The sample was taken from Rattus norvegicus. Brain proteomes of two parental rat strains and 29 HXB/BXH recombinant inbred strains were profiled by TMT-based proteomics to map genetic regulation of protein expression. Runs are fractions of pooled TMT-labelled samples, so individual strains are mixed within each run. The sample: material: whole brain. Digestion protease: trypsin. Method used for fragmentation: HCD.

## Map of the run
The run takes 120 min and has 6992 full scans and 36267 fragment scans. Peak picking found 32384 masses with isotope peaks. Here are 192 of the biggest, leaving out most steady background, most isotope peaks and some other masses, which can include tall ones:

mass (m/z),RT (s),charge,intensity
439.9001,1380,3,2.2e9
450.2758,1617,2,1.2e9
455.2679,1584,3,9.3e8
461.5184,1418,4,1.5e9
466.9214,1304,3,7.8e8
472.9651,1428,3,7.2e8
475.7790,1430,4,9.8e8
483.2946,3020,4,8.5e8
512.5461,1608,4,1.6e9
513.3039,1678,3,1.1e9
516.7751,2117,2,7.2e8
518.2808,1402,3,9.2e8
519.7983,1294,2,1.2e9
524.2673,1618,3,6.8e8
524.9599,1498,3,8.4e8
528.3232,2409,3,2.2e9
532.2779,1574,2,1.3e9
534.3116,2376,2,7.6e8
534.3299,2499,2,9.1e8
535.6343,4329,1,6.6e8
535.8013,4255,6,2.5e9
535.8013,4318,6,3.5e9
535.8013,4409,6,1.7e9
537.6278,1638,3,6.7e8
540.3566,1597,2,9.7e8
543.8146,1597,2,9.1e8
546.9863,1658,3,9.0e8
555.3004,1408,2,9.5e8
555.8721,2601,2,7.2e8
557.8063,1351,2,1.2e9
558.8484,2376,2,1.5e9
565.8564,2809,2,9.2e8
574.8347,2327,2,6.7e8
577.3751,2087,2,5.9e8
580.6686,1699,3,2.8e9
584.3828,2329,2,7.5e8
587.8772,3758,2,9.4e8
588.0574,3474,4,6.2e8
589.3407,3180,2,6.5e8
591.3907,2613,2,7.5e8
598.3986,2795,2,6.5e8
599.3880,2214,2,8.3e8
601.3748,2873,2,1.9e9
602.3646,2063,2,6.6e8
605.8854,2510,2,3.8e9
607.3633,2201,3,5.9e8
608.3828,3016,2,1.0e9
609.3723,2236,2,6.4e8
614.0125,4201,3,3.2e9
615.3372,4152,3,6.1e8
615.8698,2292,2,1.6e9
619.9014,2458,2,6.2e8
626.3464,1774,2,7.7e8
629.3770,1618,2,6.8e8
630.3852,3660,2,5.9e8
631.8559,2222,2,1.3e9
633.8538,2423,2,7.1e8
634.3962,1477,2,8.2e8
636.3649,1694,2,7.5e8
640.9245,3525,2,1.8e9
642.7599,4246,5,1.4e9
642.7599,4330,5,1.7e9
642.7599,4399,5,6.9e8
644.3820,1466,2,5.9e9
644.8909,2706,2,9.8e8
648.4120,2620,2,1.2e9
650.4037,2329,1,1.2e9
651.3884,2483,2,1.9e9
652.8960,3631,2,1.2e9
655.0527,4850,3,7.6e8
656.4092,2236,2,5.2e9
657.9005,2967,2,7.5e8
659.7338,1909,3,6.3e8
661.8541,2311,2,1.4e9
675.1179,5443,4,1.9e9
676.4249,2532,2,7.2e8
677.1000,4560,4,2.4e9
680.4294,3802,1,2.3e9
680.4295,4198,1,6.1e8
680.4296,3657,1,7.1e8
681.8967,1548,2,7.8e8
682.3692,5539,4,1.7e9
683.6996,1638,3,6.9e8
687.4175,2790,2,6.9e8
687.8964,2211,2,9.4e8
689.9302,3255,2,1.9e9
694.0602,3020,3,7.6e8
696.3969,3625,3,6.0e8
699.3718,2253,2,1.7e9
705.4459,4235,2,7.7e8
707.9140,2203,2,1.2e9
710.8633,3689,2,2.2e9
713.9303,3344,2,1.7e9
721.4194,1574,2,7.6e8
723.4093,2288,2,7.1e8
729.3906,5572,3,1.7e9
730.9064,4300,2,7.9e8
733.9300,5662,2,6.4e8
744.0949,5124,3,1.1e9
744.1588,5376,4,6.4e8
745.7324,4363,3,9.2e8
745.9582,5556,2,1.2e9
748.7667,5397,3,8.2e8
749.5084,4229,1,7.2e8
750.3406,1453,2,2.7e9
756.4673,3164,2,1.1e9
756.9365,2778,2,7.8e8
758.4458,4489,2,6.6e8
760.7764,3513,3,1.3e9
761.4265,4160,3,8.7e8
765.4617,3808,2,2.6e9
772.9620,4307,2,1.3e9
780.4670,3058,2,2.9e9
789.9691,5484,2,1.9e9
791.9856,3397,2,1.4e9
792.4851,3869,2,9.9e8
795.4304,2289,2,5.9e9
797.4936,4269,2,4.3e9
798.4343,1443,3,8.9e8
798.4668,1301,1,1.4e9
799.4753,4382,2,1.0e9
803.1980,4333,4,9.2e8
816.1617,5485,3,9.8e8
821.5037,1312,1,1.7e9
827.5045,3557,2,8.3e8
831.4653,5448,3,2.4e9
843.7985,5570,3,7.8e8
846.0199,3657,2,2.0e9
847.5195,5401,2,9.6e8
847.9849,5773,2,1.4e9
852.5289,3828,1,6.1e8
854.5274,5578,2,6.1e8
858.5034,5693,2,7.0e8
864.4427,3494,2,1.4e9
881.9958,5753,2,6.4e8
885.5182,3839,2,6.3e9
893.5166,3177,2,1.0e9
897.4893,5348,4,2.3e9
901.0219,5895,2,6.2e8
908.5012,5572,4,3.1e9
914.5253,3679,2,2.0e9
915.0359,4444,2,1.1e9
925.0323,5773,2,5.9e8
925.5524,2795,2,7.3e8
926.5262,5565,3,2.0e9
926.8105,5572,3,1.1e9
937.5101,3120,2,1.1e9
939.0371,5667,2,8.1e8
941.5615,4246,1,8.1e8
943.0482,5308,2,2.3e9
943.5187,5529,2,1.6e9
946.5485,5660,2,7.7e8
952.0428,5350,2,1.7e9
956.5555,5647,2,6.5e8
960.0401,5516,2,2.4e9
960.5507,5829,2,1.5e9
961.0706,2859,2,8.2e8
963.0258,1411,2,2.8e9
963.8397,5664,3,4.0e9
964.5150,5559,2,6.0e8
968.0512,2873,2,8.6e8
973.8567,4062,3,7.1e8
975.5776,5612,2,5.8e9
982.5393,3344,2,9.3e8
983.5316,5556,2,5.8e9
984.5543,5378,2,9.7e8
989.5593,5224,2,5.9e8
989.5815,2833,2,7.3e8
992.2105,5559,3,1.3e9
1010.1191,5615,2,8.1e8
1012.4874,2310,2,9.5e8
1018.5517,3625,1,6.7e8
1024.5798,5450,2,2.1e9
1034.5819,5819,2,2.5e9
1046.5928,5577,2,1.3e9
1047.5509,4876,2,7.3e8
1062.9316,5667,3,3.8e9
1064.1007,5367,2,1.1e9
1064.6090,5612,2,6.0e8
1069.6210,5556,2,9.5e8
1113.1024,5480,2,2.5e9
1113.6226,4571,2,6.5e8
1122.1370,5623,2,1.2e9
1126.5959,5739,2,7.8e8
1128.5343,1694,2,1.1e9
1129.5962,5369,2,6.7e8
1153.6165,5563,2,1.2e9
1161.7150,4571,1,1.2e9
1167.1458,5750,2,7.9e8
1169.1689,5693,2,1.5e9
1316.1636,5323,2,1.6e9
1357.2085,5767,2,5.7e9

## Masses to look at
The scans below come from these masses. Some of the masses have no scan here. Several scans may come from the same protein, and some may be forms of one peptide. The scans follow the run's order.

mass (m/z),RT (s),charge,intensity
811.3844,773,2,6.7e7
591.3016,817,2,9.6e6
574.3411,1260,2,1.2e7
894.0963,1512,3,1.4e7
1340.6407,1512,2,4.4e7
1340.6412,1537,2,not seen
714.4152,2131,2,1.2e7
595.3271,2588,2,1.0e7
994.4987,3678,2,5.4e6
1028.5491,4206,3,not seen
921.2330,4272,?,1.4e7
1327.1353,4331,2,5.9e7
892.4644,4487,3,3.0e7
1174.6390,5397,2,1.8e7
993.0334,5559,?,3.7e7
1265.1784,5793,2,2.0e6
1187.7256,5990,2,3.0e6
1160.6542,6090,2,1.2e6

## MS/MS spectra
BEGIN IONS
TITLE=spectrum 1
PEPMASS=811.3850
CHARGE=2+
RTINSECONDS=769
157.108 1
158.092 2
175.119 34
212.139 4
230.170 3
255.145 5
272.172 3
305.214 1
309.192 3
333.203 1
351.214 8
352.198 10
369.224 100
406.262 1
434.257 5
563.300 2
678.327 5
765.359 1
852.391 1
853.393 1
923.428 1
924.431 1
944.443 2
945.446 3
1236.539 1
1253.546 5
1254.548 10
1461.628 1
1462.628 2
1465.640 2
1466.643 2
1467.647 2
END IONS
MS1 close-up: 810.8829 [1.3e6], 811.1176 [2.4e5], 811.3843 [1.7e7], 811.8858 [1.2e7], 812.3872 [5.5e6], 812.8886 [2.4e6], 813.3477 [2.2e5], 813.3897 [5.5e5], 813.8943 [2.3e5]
Annotated peaks:
| m/z | ion |
|---|---|
| 175.12 | y1 +R |
| 272.17 | y2 +P |
| 369.22 | y3 +P |
| 944.44 | y10 |
| 434.26 | b1 +(+304.21)-E |
| 563.30 | b2 +E |
| 678.33 | b3 +D |
| 765.36 | b4 +S |
| 852.39 | b5 +S |
| 923.43 | b6 +A |
| 1253.55 | b10 |
| 157.11 | y1-18 |
| 158.09 | y1-17 |
| 255.15 | y2-17 |
| 351.21 | y3-18 |
| 352.20 | y3-17 |
| 406.26 | a1 |
| 305.21 | tag ion |
| 853.39 | b5 isotope |
| 924.43 | b6 isotope |
Peptide candidates: {"(+304.21)-EEDSSAGTGDPPR": 0.99}

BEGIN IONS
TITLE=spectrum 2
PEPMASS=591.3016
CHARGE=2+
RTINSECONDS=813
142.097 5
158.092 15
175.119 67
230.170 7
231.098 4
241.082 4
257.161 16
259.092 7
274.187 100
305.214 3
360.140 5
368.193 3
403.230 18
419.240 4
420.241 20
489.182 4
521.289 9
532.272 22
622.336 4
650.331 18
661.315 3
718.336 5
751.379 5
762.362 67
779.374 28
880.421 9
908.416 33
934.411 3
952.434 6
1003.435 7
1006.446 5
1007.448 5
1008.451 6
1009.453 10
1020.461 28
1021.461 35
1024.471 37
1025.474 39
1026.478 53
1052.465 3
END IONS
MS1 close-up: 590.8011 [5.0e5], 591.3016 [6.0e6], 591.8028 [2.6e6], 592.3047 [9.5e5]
Annotated peaks:
| m/z | ion |
|---|---|
| 175.12 | y1 +R |
| 274.19 | y2 +V |
| 403.23 | y3 +E |
| 532.27 | y4 +E |
| 661.32 | y5 +E |
| 762.36 | y6 +T |
| 420.24 | b1 +(+304.21)-D |
| 521.29 | b2 +T |
| 650.33 | b3 +E |
| 779.37 | b4 +E |
| 908.42 | b5 +E |
| 158.09 | y1-17 |
| 257.16 | y2-17 |
| 622.34 | a3 |
| 751.38 | a4 |
| 880.42 | a5 |
| 231.10 | internal TE |
| 241.08 | internal EE-18 |
| 259.09 | internal EE |
| 360.14 | internal TEE |
| 489.18 | internal TEEE |
| 305.21 | tag ion |
Peptide candidates: {"(+304.21)-DTEEEVR": 0.99}

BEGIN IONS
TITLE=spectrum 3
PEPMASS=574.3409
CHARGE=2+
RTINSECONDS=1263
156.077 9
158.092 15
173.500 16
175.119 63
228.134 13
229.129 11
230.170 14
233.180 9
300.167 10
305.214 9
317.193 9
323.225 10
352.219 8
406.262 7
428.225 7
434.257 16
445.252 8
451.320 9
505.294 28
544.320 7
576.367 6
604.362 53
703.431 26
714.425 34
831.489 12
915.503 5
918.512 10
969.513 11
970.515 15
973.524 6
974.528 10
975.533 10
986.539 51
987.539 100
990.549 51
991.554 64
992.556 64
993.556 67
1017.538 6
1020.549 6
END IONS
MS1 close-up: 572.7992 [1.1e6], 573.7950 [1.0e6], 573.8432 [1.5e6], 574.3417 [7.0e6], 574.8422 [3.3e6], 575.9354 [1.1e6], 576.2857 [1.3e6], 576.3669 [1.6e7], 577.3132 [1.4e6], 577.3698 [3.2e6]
Annotated peaks:
| m/z | ion |
|---|---|
| 175.12 | y1 +R |
| 317.19 | y3 +AA |
| 445.25 | y4 +Q |
| 544.32 | y5 +V |
| 714.43 | y7 +AV |
| 434.26 | b1 +(+304.21)-E |
| 505.29 | b2 +A |
| 604.36 | b3 +V |
| 703.43 | b4 +V |
| 831.49 | b5 +Q |
| 158.09 | y1-17 |
| 229.13 | y2-17 |
| 300.17 | y3-17 |
| 428.23 | y4-17 |
| 406.26 | a1 |
| 576.37 | a3 |
| 305.21 | tag ion |
Peptide candidates: {"(+304.21)-EAVVQAAR": 0.99}

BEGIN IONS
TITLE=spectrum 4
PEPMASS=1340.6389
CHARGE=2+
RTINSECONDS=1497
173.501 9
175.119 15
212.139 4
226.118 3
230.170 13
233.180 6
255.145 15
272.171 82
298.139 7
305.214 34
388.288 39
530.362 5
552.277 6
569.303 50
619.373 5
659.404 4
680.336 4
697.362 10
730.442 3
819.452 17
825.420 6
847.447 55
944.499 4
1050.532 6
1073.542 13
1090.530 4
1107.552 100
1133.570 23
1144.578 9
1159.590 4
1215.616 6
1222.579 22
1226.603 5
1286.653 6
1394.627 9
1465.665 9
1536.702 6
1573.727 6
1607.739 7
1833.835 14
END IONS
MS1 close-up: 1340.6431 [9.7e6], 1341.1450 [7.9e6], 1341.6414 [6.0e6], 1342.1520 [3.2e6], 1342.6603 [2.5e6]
Annotated peaks:
| m/z | ion |
|---|---|
| 175.12 | y1 +R |
| 272.17 | y2 +P |
| 569.30 | y5 +PAE |
| 697.36 | y6 +Q |
| 825.42 | y7 +Q |
| 1050.53 | y9 +PQ |
| 1107.55 | y10 +G |
| 1222.58 | y11 +D |
| 1394.63 | y13 +GD |
| 1465.67 | y14 +A |
| 1536.70 | y15 +A |
| 1607.74 | y16 +A |
| 1833.84 | y18 +PE |
| 1133.57 | y19^2 +K(+304.21) |
| 1226.60 | y21^2 +AD |
| 847.45 | b5 |
| 944.50 | b6 +P |
| 1073.54 | b7 +E |
| 1144.58 | b8 +A |
| 1215.62 | b9 +A |
| 1286.65 | b10 +A |
| 1573.73 | b13 +GDD |
| 255.15 | y2-17 |
| 552.28 | y5-17 |
| 680.34 | y6-17 |
| 1090.53 | y10-17 |
| 819.45 | a5 |
| 226.12 | internal PQ |
| 298.14 | internal PEA |
| 530.36 | internal K(+304.21)P |
| 619.37 | internal ADK(+304.21) |
| 659.40 | internal K(+304.21)PE |
| 730.44 | internal K(+304.21)PEA |
| 305.21 | tag ion |
Peptide candidates: {"(+42.01)-ADADK(+304.21)PEAAAGDDGPQQQPAEPR": 0.99}

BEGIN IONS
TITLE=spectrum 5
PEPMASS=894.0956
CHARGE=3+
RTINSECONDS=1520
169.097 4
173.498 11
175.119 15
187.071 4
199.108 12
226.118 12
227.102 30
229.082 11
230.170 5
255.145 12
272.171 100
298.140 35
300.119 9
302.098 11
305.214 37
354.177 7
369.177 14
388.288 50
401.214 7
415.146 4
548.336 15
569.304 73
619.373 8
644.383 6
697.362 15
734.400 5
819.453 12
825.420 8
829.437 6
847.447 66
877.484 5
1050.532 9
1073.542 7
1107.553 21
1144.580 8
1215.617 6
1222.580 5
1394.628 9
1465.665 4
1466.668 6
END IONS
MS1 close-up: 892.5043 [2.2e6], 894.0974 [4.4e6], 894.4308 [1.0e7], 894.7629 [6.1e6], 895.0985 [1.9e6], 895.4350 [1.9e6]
The same neutral mass as scan 4, at another charge and at about the same time. Recurring here: scan 4's y5, y6, y7, y9, y10, y11, y13 and y14.
Annotated peaks:
| m/z | ion |
|---|---|
| 175.12 | y1 +R |
| 272.17 | y2 +P |
| 401.21 | y3 +E |
| 569.30 | y5 +PA |
| 697.36 | y6 +Q |
| 825.42 | y7 +Q |
| 1050.53 | y9 +PQ |
| 1107.55 | y10 +G |
| 1222.58 | y11 +D |
| 1394.63 | y13 +GD |
| 1465.67 | y14 +A |
| 229.08 | b2 +(+42.01)-AD |
| 300.12 | b3 +A |
| 415.15 | b4 +D |
| 847.45 | b5 +K(+304.21) |
| 1073.54 | b7 +PE |
| 1144.58 | b8 +A |
| 1215.62 | b9 +A |
| 255.15 | y2-17 |
| 829.44 | b5-18 |
| 819.45 | a5 |
| 169.10 | internal PA |
| 187.07 | internal DA |
| 199.11 | internal PE-28 |
| 226.12 | internal PQ |
| 227.10 | internal PE |
| 298.14 | internal PEA |
| 302.10 | internal DAD |
| 354.18 | internal PQQ |
| 369.18 | internal PEAA |
| 548.34 | internal DK(+304.21) |
| 619.37 | internal ADK(+304.21) |
| 734.40 | internal DADK(+304.21) |
| 305.21 | tag ion |
| 1466.67 | y14 isotope |
Peptide candidates: {"(+42.01)-ADADK(+304.21)PEAAAGDDGPQQQPAEPR": 0.99}

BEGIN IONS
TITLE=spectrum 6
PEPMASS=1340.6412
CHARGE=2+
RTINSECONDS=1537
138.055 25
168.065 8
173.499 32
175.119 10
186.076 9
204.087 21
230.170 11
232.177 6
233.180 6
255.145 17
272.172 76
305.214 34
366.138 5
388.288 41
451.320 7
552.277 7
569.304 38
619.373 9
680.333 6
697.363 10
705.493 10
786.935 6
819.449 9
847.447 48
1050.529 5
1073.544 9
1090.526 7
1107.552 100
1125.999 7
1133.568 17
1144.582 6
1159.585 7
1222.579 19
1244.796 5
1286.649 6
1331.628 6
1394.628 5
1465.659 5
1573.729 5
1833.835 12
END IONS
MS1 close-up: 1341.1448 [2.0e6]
The same neutral mass as scan 5, in a different charge state and at about the same time. Shared peaks include that scan's y2, y5, y6, y9, y10, y11, y13 and y14.
Annotated peaks:
| m/z | ion |
|---|---|
| 175.12 | y1 +R |
| 272.17 | y2 +P |
| 569.30 | y5 +PAE |
| 697.36 | y6 +Q |
| 1050.53 | y9 +PQQ |
| 1107.55 | y10 +G |
| 1222.58 | y11 +D |
| 1394.63 | y13 +GD |
| 1465.66 | y14 +A |
| 1833.84 | y18 |
| 1133.57 | y19^2 +K(+304.21) |
| 847.45 | b5 |
| 1073.54 | b7 +PE |
| 1144.58 | b8 +A |
| 1286.65 | b10 +AA |
| 1573.73 | b13 +GDD |
| 255.15 | y2-17 |
| 552.28 | y5-17 |
| 680.33 | y6-17 |
| 1090.53 | y10-17 |
| 819.45 | a5 |
| 1331.63 | precursor-18^2 |
| 619.37 | internal ADK(+304.21) |
| 305.21 | tag ion |
Peptide candidates: {"(+42.01)-ADADK(+304.21)PEAAAGDDGPQQQPAEPR": 0.99}

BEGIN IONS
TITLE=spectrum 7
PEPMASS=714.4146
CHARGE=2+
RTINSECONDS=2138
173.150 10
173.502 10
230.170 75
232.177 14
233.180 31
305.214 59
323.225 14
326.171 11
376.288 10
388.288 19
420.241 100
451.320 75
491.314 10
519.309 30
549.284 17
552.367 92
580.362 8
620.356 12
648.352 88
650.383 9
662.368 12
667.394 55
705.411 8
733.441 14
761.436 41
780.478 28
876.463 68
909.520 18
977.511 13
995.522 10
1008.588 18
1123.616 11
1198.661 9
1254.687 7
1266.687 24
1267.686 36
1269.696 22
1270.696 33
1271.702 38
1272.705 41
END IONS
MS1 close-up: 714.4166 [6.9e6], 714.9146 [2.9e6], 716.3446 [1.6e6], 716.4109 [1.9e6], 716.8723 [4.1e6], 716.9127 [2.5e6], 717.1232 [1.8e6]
Annotated peaks:
| m/z | ion |
|---|---|
| 451.32 | y1 +K(+304.21) |
| 552.37 | y2 +T |
| 667.39 | y3 +D |
| 780.48 | y4 +I |
| 909.52 | y5 +E |
| 1008.59 | y6 +V |
| 420.24 | b1 +(+304.21)-D |
| 519.31 | b2 +V |
| 648.35 | b3 +E |
| 761.44 | b4 +I |
| 876.46 | b5 +D |
| 977.51 | b6 +T |
| 491.31 | a2 |
| 620.36 | a3 |
| 733.44 | a4 |
| 705.41 | precursor-18^2 |
| 305.21 | tag ion |
Peptide candidates: {"(+304.21)-DVEIDTK(+304.21)": 0.99}

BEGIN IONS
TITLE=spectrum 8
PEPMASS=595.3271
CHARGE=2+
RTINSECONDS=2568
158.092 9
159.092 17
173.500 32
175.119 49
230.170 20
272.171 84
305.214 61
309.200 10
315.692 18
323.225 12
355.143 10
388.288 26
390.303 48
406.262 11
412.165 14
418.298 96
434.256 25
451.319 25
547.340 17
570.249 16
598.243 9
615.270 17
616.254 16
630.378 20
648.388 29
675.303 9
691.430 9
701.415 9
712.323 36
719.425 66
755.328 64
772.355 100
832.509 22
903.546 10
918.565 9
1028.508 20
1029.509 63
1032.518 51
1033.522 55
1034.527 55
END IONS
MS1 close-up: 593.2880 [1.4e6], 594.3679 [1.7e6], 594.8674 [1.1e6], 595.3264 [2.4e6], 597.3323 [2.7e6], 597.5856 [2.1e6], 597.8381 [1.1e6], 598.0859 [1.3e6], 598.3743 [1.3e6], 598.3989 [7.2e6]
Annotated peaks:
| m/z | ion |
|---|---|
| 175.12 | y1 +R |
| 675.30 | y5 |
| 772.36 | y6 +P |
| 418.30 | b1 +(+304.21)-I |
| 158.09 | y1-17 |
| 755.33 | y6-17 |
| 390.30 | a1 |
| 355.14 | internal PPC(+57.02) |
| 412.17 | internal PPC(+57.02)G |
| 598.24 | internal PPC(+57.02)GW |
| 159.09 | imm. W |
| 305.21 | tag ion |
Peptide candidates: {"(+304.21)-IPPC(+57.02)GWR": 0.90}

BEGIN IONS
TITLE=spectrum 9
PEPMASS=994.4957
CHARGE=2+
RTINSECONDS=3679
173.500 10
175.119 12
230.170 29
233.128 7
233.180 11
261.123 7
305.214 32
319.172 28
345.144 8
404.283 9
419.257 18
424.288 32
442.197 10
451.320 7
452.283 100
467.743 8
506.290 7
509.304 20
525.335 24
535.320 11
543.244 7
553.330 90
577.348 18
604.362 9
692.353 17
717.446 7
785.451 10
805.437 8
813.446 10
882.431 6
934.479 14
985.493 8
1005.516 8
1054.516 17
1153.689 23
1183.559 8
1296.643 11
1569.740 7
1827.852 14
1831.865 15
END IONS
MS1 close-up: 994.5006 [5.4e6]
Annotated peaks:
| m/z | ion |
|---|---|
| 175.12 | y1 +R |
| 319.17 | y3 +SG |
| 882.43 | y8 |
| 1054.52 | y10 +AT |
| 1183.56 | y11 +E |
| 1296.64 | y12 +L |
| 1569.74 | y15 +SGE |
| 419.26 | b1 +(+304.21)-N |
| 506.29 | b2 +S |
| 692.35 | b4 +GE |
| 805.44 | b5 +L |
| 934.48 | b6 +E |
| 1005.52 | b7 +A |
| 535.32 | a3 |
| 985.49 | precursor-18^2 |
| 305.21 | tag ion |
Peptide candidates: {"(+304.21)-NSGELEATSSFLESGR": 0.99}

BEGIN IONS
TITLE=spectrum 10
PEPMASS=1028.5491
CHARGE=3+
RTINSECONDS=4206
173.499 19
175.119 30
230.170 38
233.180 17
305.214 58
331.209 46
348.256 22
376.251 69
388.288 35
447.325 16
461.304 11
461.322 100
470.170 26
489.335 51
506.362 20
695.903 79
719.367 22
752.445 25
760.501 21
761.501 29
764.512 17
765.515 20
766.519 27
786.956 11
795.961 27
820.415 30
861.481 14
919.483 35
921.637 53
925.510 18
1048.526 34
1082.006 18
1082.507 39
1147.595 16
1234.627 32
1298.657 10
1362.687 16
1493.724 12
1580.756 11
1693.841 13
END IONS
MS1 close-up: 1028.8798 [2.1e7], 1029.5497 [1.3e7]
Annotated peaks:
| m/z | ion |
|---|---|
| 175.12 | y1 +R |
| 331.21 | y3 +GV |
| 719.37 | y7 |
| 820.42 | y8 +T |
| 919.48 | y9 +V |
| 1048.53 | y10 +E |
| 1147.60 | y11 +V |
| 1234.63 | y12 +S |
| 1362.69 | y13 +Q |
| 1493.72 | y14 +M |
| 1580.76 | y15 +S |
| 1693.84 | y16 +L |
| 1082.01 | y20^2 |
| 376.25 | b1 +(+304.21)-A |
| 489.34 | b2 +L |
| 921.64 | b3 +K(+304.21) |
| 461.32 | b3^2 |
| 695.90 | b7^2 |
| 752.45 | b8^2 +L |
| 795.96 | b9^2 +S |
| 861.48 | b10^2 +M |
| 925.51 | b11^2 +Q |
| 786.96 | b9-18^2 |
| 348.26 | a1 |
| 470.17 | internal PPC(+57.02)D |
| 305.21 | tag ion |
| 1082.51 | y20^2 isotope |
Peptide candidates: {"(+304.21)-ALK(+304.21)PPC(+57.02)DLSMQSVEVTGTTEGVR": 0.99}

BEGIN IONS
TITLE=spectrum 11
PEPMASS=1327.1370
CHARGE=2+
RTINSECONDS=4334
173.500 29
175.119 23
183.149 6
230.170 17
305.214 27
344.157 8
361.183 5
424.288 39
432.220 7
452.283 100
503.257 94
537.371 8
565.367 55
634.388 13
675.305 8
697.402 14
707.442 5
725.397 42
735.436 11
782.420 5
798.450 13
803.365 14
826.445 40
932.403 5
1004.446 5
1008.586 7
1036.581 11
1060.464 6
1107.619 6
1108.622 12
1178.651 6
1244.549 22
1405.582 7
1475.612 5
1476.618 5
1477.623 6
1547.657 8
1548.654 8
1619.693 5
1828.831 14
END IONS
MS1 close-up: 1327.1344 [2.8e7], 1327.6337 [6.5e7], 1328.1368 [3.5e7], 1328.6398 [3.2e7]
Annotated peaks:
| m/z | ion |
|---|---|
| 175.12 | y1 +R |
| 361.18 | y3 +GE |
| 432.22 | y4 +A |
| 503.26 | y5 +A |
| 675.31 | y7 +GD |
| 803.37 | y8 +Q |
| 932.40 | y9 +E |
| 1060.46 | y11 +GA |
| 1244.55 | y13 +PS |
| 1475.61 | y15 +AC(+57.02) |
| 452.28 | b1 +(+304.21)-F |
| 565.37 | b2 +L |
| 725.40 | b3 +C(+57.02) |
| 826.45 | b4 +T |
| 1036.58 | b6 +PL |
| 1107.62 | b7 +A |
| 1178.65 | b8 +A |
| 344.16 | y3-17 |
| 424.29 | a1 |
| 537.37 | a2 |
| 697.40 | a3 |
| 798.45 | a4 |
| 1008.59 | a6 |
| 305.21 | tag ion |
| 1476.62 | y15 isotope |
| 1477.62 | y15 2nd isotope |
Peptide candidates: {"(+304.21)-FLC(+57.02)TPLAAAC(+57.02)PSGAEQGDAAGER": 0.99}

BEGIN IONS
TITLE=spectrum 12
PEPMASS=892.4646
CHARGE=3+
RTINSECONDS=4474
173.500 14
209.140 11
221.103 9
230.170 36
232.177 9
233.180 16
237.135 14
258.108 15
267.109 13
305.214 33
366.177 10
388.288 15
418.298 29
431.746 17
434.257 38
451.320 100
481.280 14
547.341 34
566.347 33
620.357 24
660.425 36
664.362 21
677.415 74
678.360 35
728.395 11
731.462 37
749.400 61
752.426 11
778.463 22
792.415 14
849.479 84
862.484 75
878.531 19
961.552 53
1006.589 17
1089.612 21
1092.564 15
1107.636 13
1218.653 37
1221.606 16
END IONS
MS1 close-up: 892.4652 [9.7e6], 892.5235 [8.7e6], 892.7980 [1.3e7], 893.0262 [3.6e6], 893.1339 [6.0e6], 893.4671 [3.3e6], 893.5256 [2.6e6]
Annotated peaks:
| m/z | ion |
|---|---|
| 451.32 | y1 +K(+304.21) |
| 566.35 | y2 +D |
| 752.43 | y3 +W |
| 849.48 | y4 +P |
| 1092.56 | y7 +GGE |
| 1221.61 | y8 +E |
| 418.30 | b1 +(+304.21)-L |
| 620.36 | b3 +SD |
| 749.40 | b4 +E |
| 862.48 | b5 +L |
| 961.55 | b6 +V |
| 1089.61 | b7 +Q |
| 1218.65 | b8 +E |
| 678.36 | b9^2 +H |
| 792.42 | b11^2 +VE |
| 209.14 | internal HV-28 |
| 237.14 | internal HV |
| 258.11 | internal QE |
| 267.11 | internal EH |
| 366.18 | internal EHV |
| 305.21 | tag ion |
Peptide candidates: {"(+304.21)-LSDELVQEHVEGGEPWDK(+304.21)": 0.99}
Probably co-isolated: (+304.21)-ELLAFQTPEK(+304.21), 2+, precursor 892.53. Ions: b2 547.34, b3 660.43, y3 677.42, b4 731.46, y4 778.46, b5 878.53, b6 1006.59, b7 1107.64

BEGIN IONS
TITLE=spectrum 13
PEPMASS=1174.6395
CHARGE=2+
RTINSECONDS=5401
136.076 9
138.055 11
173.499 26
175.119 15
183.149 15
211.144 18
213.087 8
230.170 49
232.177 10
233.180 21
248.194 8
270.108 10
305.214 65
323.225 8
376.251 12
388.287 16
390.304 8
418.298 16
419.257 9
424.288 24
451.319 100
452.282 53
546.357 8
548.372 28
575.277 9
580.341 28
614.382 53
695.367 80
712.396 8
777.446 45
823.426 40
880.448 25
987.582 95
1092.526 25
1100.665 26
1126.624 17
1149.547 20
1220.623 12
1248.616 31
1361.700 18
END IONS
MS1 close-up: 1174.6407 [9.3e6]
Annotated peaks:
| m/z | ion |
|---|---|
| 451.32 | y1 +K(+304.21) |
| 614.38 | y2 +Y |
| 777.45 | y3 +Y |
| 987.58 | y5 +PL |
| 1100.67 | y6 +L |
| 452.28 | b1 +(+304.21)-F |
| 580.34 | b2 +Q |
| 695.37 | b3 +D |
| 823.43 | b4 +Q |
| 880.45 | b5 +G |
| 1092.53 | b7 +PD |
| 1149.55 | b8 +G |
| 1248.62 | b9 +V |
| 1361.70 | b10 +L |
| 424.29 | a1 |
| 1220.62 | a9 |
| 183.15 | internal LP-28 |
| 211.14 | internal LP |
| 213.09 | internal PD |
| 270.11 | internal GPD |
| 136.08 | imm. Y |
| 305.21 | tag ion |
Peptide candidates: {"(+304.21)-FQDQGPDGVLPLYYK(+304.21)": 0.99}

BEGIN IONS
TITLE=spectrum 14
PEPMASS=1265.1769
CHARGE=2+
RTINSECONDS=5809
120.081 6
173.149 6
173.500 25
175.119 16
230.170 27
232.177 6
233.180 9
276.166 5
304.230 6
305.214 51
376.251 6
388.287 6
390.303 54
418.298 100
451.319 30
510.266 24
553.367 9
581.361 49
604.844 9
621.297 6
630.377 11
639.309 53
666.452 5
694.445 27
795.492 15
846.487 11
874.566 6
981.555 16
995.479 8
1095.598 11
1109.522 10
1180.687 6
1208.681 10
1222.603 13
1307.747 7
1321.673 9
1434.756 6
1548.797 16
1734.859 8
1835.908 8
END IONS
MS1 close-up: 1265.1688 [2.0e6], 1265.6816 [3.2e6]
Annotated peaks:
| m/z | ion |
|---|---|
| 175.12 | y1 +R |
| 276.17 | y2 +T |
| 510.27 | y4 +SF |
| 639.31 | y5 +E |
| 995.48 | y8 +LQD |
| 1109.52 | y9 +N |
| 1222.60 | y10 +L |
| 1321.67 | y11 +V |
| 1434.76 | y12 +L |
| 1548.80 | y13 +N |
| 1734.86 | y15 +AD |
| 1835.91 | y16 +T |
| 418.30 | b1 +(+304.21)-I |
| 581.36 | b2 +Y |
| 694.45 | b3 +L |
| 795.49 | b4 +T |
| 981.56 | b6 +AD |
| 1095.60 | b7 +N |
| 1208.68 | b8 +L |
| 1307.75 | b9 +V |
| 621.30 | y5-18 |
| 390.30 | a1 |
| 553.37 | a2 |
| 666.45 | a3 |
| 1180.69 | a8 |
| 120.08 | imm. F |
| 305.21 | tag ion |
Peptide candidates: {"(+304.21)-IYLTADNLVLNLQDESFTR": 0.99}

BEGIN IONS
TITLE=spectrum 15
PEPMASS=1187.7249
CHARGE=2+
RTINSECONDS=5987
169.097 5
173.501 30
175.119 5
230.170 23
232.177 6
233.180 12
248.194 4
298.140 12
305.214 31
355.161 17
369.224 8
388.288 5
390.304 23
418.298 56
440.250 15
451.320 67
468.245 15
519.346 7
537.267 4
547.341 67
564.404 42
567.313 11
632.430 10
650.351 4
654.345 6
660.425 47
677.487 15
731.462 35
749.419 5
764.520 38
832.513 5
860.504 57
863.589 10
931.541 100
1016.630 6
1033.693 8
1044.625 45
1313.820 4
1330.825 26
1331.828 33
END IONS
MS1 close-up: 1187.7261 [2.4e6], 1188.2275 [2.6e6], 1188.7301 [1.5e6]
Annotated peaks:
| m/z | ion |
|---|---|
| 451.32 | y1 +K(+304.21) |
| 564.40 | y2 +L |
| 677.49 | y3 +I |
| 764.52 | y4 +S |
| 863.59 | y5 +V |
| 1033.69 | y7 +GL |
| 1330.83 | y10 +PAE |
| 418.30 | b1 +(+304.21)-I |
| 547.34 | b2 +E |
| 660.43 | b3 +I |
| 731.46 | b4 +A |
| 860.50 | b5 +E |
| 931.54 | b6 +A |
| 1044.63 | b7 +I |
| 390.30 | a1 |
| 519.35 | a2 |
| 632.43 | a3 |
| 832.51 | a5 |
| 1016.63 | a7 |
| 169.10 | internal PA |
| 298.14 | internal PAE |
| 355.16 | internal PAEG |
| 468.25 | internal PAEGL |
| 567.31 | internal PAEGLV |
| 305.21 | tag ion |
| 1331.83 | y10 isotope |
Peptide candidates: {"(+304.21)-IEIAEAIPAEGLVSILK(+304.21)": 0.99}

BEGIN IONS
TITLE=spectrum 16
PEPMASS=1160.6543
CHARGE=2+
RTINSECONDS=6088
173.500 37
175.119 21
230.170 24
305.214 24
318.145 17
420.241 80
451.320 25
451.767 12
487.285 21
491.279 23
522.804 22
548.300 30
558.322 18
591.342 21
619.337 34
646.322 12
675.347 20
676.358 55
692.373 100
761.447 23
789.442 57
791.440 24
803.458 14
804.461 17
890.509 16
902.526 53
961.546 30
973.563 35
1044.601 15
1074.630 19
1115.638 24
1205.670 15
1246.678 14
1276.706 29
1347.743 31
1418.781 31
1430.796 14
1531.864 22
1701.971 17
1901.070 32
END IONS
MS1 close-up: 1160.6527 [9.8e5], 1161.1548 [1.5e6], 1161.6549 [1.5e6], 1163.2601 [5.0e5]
Annotated peaks:
| m/z | ion |
|---|---|
| 175.12 | y1 +R |
| 692.37 | y6 |
| 791.44 | y7 +V |
| 890.51 | y8 +V |
| 961.55 | y9 +A |
| 1074.63 | y10 +I |
| 1205.67 | y11 +M |
| 1276.71 | y12 +A |
| 1347.74 | y13 +A |
| 1418.78 | y14 +A |
| 1531.86 | y15 +L |
| 1701.97 | y17 +GL |
| 1901.07 | y20 +AGA |
| 420.24 | b1 +(+304.21)-D |
| 491.28 | b2 +A |
| 548.30 | b3 +G |
| 619.34 | b4 +A |
| 676.36 | b5 +G |
| 789.44 | b6 +L |
| 902.53 | b7 +L |
| 973.56 | b8 +A |
| 1044.60 | b9 +A |
| 1115.64 | b10 +A |
| 1246.68 | b11 +M |
| 1430.80 | b13 +IA |
| 675.35 | y6-17 |
| 591.34 | a4 |
| 761.45 | a6 |
| 318.15 | internal PGY |
| 305.21 | tag ion |
Peptide candidates: {"(+304.21)-DAGAGLLAAAMIAVVPGYISR": 0.99}

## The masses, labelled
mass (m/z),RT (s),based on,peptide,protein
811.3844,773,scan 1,(+304.21)-EEDSSAGTGDPPR,Usp5
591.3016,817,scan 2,(+304.21)-DTEEEVR,Ryr2
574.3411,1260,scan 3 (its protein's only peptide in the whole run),(+304.21)-EAVVQAAR,Ctnna3 (rests on one peptide)
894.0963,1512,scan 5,(+42.01)-ADADK(+304.21)PEAAAGDDGPQQQPAEPR,Myef2
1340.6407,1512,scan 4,(+42.01)-ADADK(+304.21)PEAAAGDDGPQQQPAEPR,Myef2
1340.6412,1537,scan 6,(+42.01)-ADADK(+304.21)PEAAAGDDGPQQQPAEPR,Myef2
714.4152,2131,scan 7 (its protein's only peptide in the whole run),(+304.21)-DVEIDTK(+304.21),Gtf3c1 (rests on one peptide)
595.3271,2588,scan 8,(+304.21)-IPPC(+57.02)GWR,Usp5
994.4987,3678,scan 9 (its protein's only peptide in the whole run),(+304.21)-NSGELEATSSFLESGR,Terf2ip (rests on one peptide)
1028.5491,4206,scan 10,(+304.21)-ALK(+304.21)PPC(+57.02)DLSMQSVEVTGTTEGVR,Acsl1
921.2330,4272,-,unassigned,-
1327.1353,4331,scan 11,(+304.21)-FLC(+57.02)TPLAAAC(+57.02)PSGAEQGDAAGER,Nptxr
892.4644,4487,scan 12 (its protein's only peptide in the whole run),(+304.21)-LSDELVQEHVEGGEPWDK(+304.21),Asmtl (rests on one peptide)
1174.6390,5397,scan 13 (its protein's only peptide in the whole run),(+304.21)-FQDQGPDGVLPLYYK(+304.21),Hlcs (rests on one peptide)
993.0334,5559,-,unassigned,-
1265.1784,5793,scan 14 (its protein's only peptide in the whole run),(+304.21)-IYLTADNLVLNLQDESFTR,Phb2 (rests on one peptide)
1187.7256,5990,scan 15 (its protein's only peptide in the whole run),(+304.21)-IEIAEAIPAEGLVSILK(+304.21),Cnst (rests on one peptide)
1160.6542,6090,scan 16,(+304.21)-DAGAGLLAAAMIAVVPGYISR,Stt3a

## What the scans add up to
- Scans 1 and 8: 2 peptides of Ubiquitin carboxyl-terminal hydrolase (Usp5, A6ILL7). These scans cover residues 81-93 and 192-198 of its 858 residues.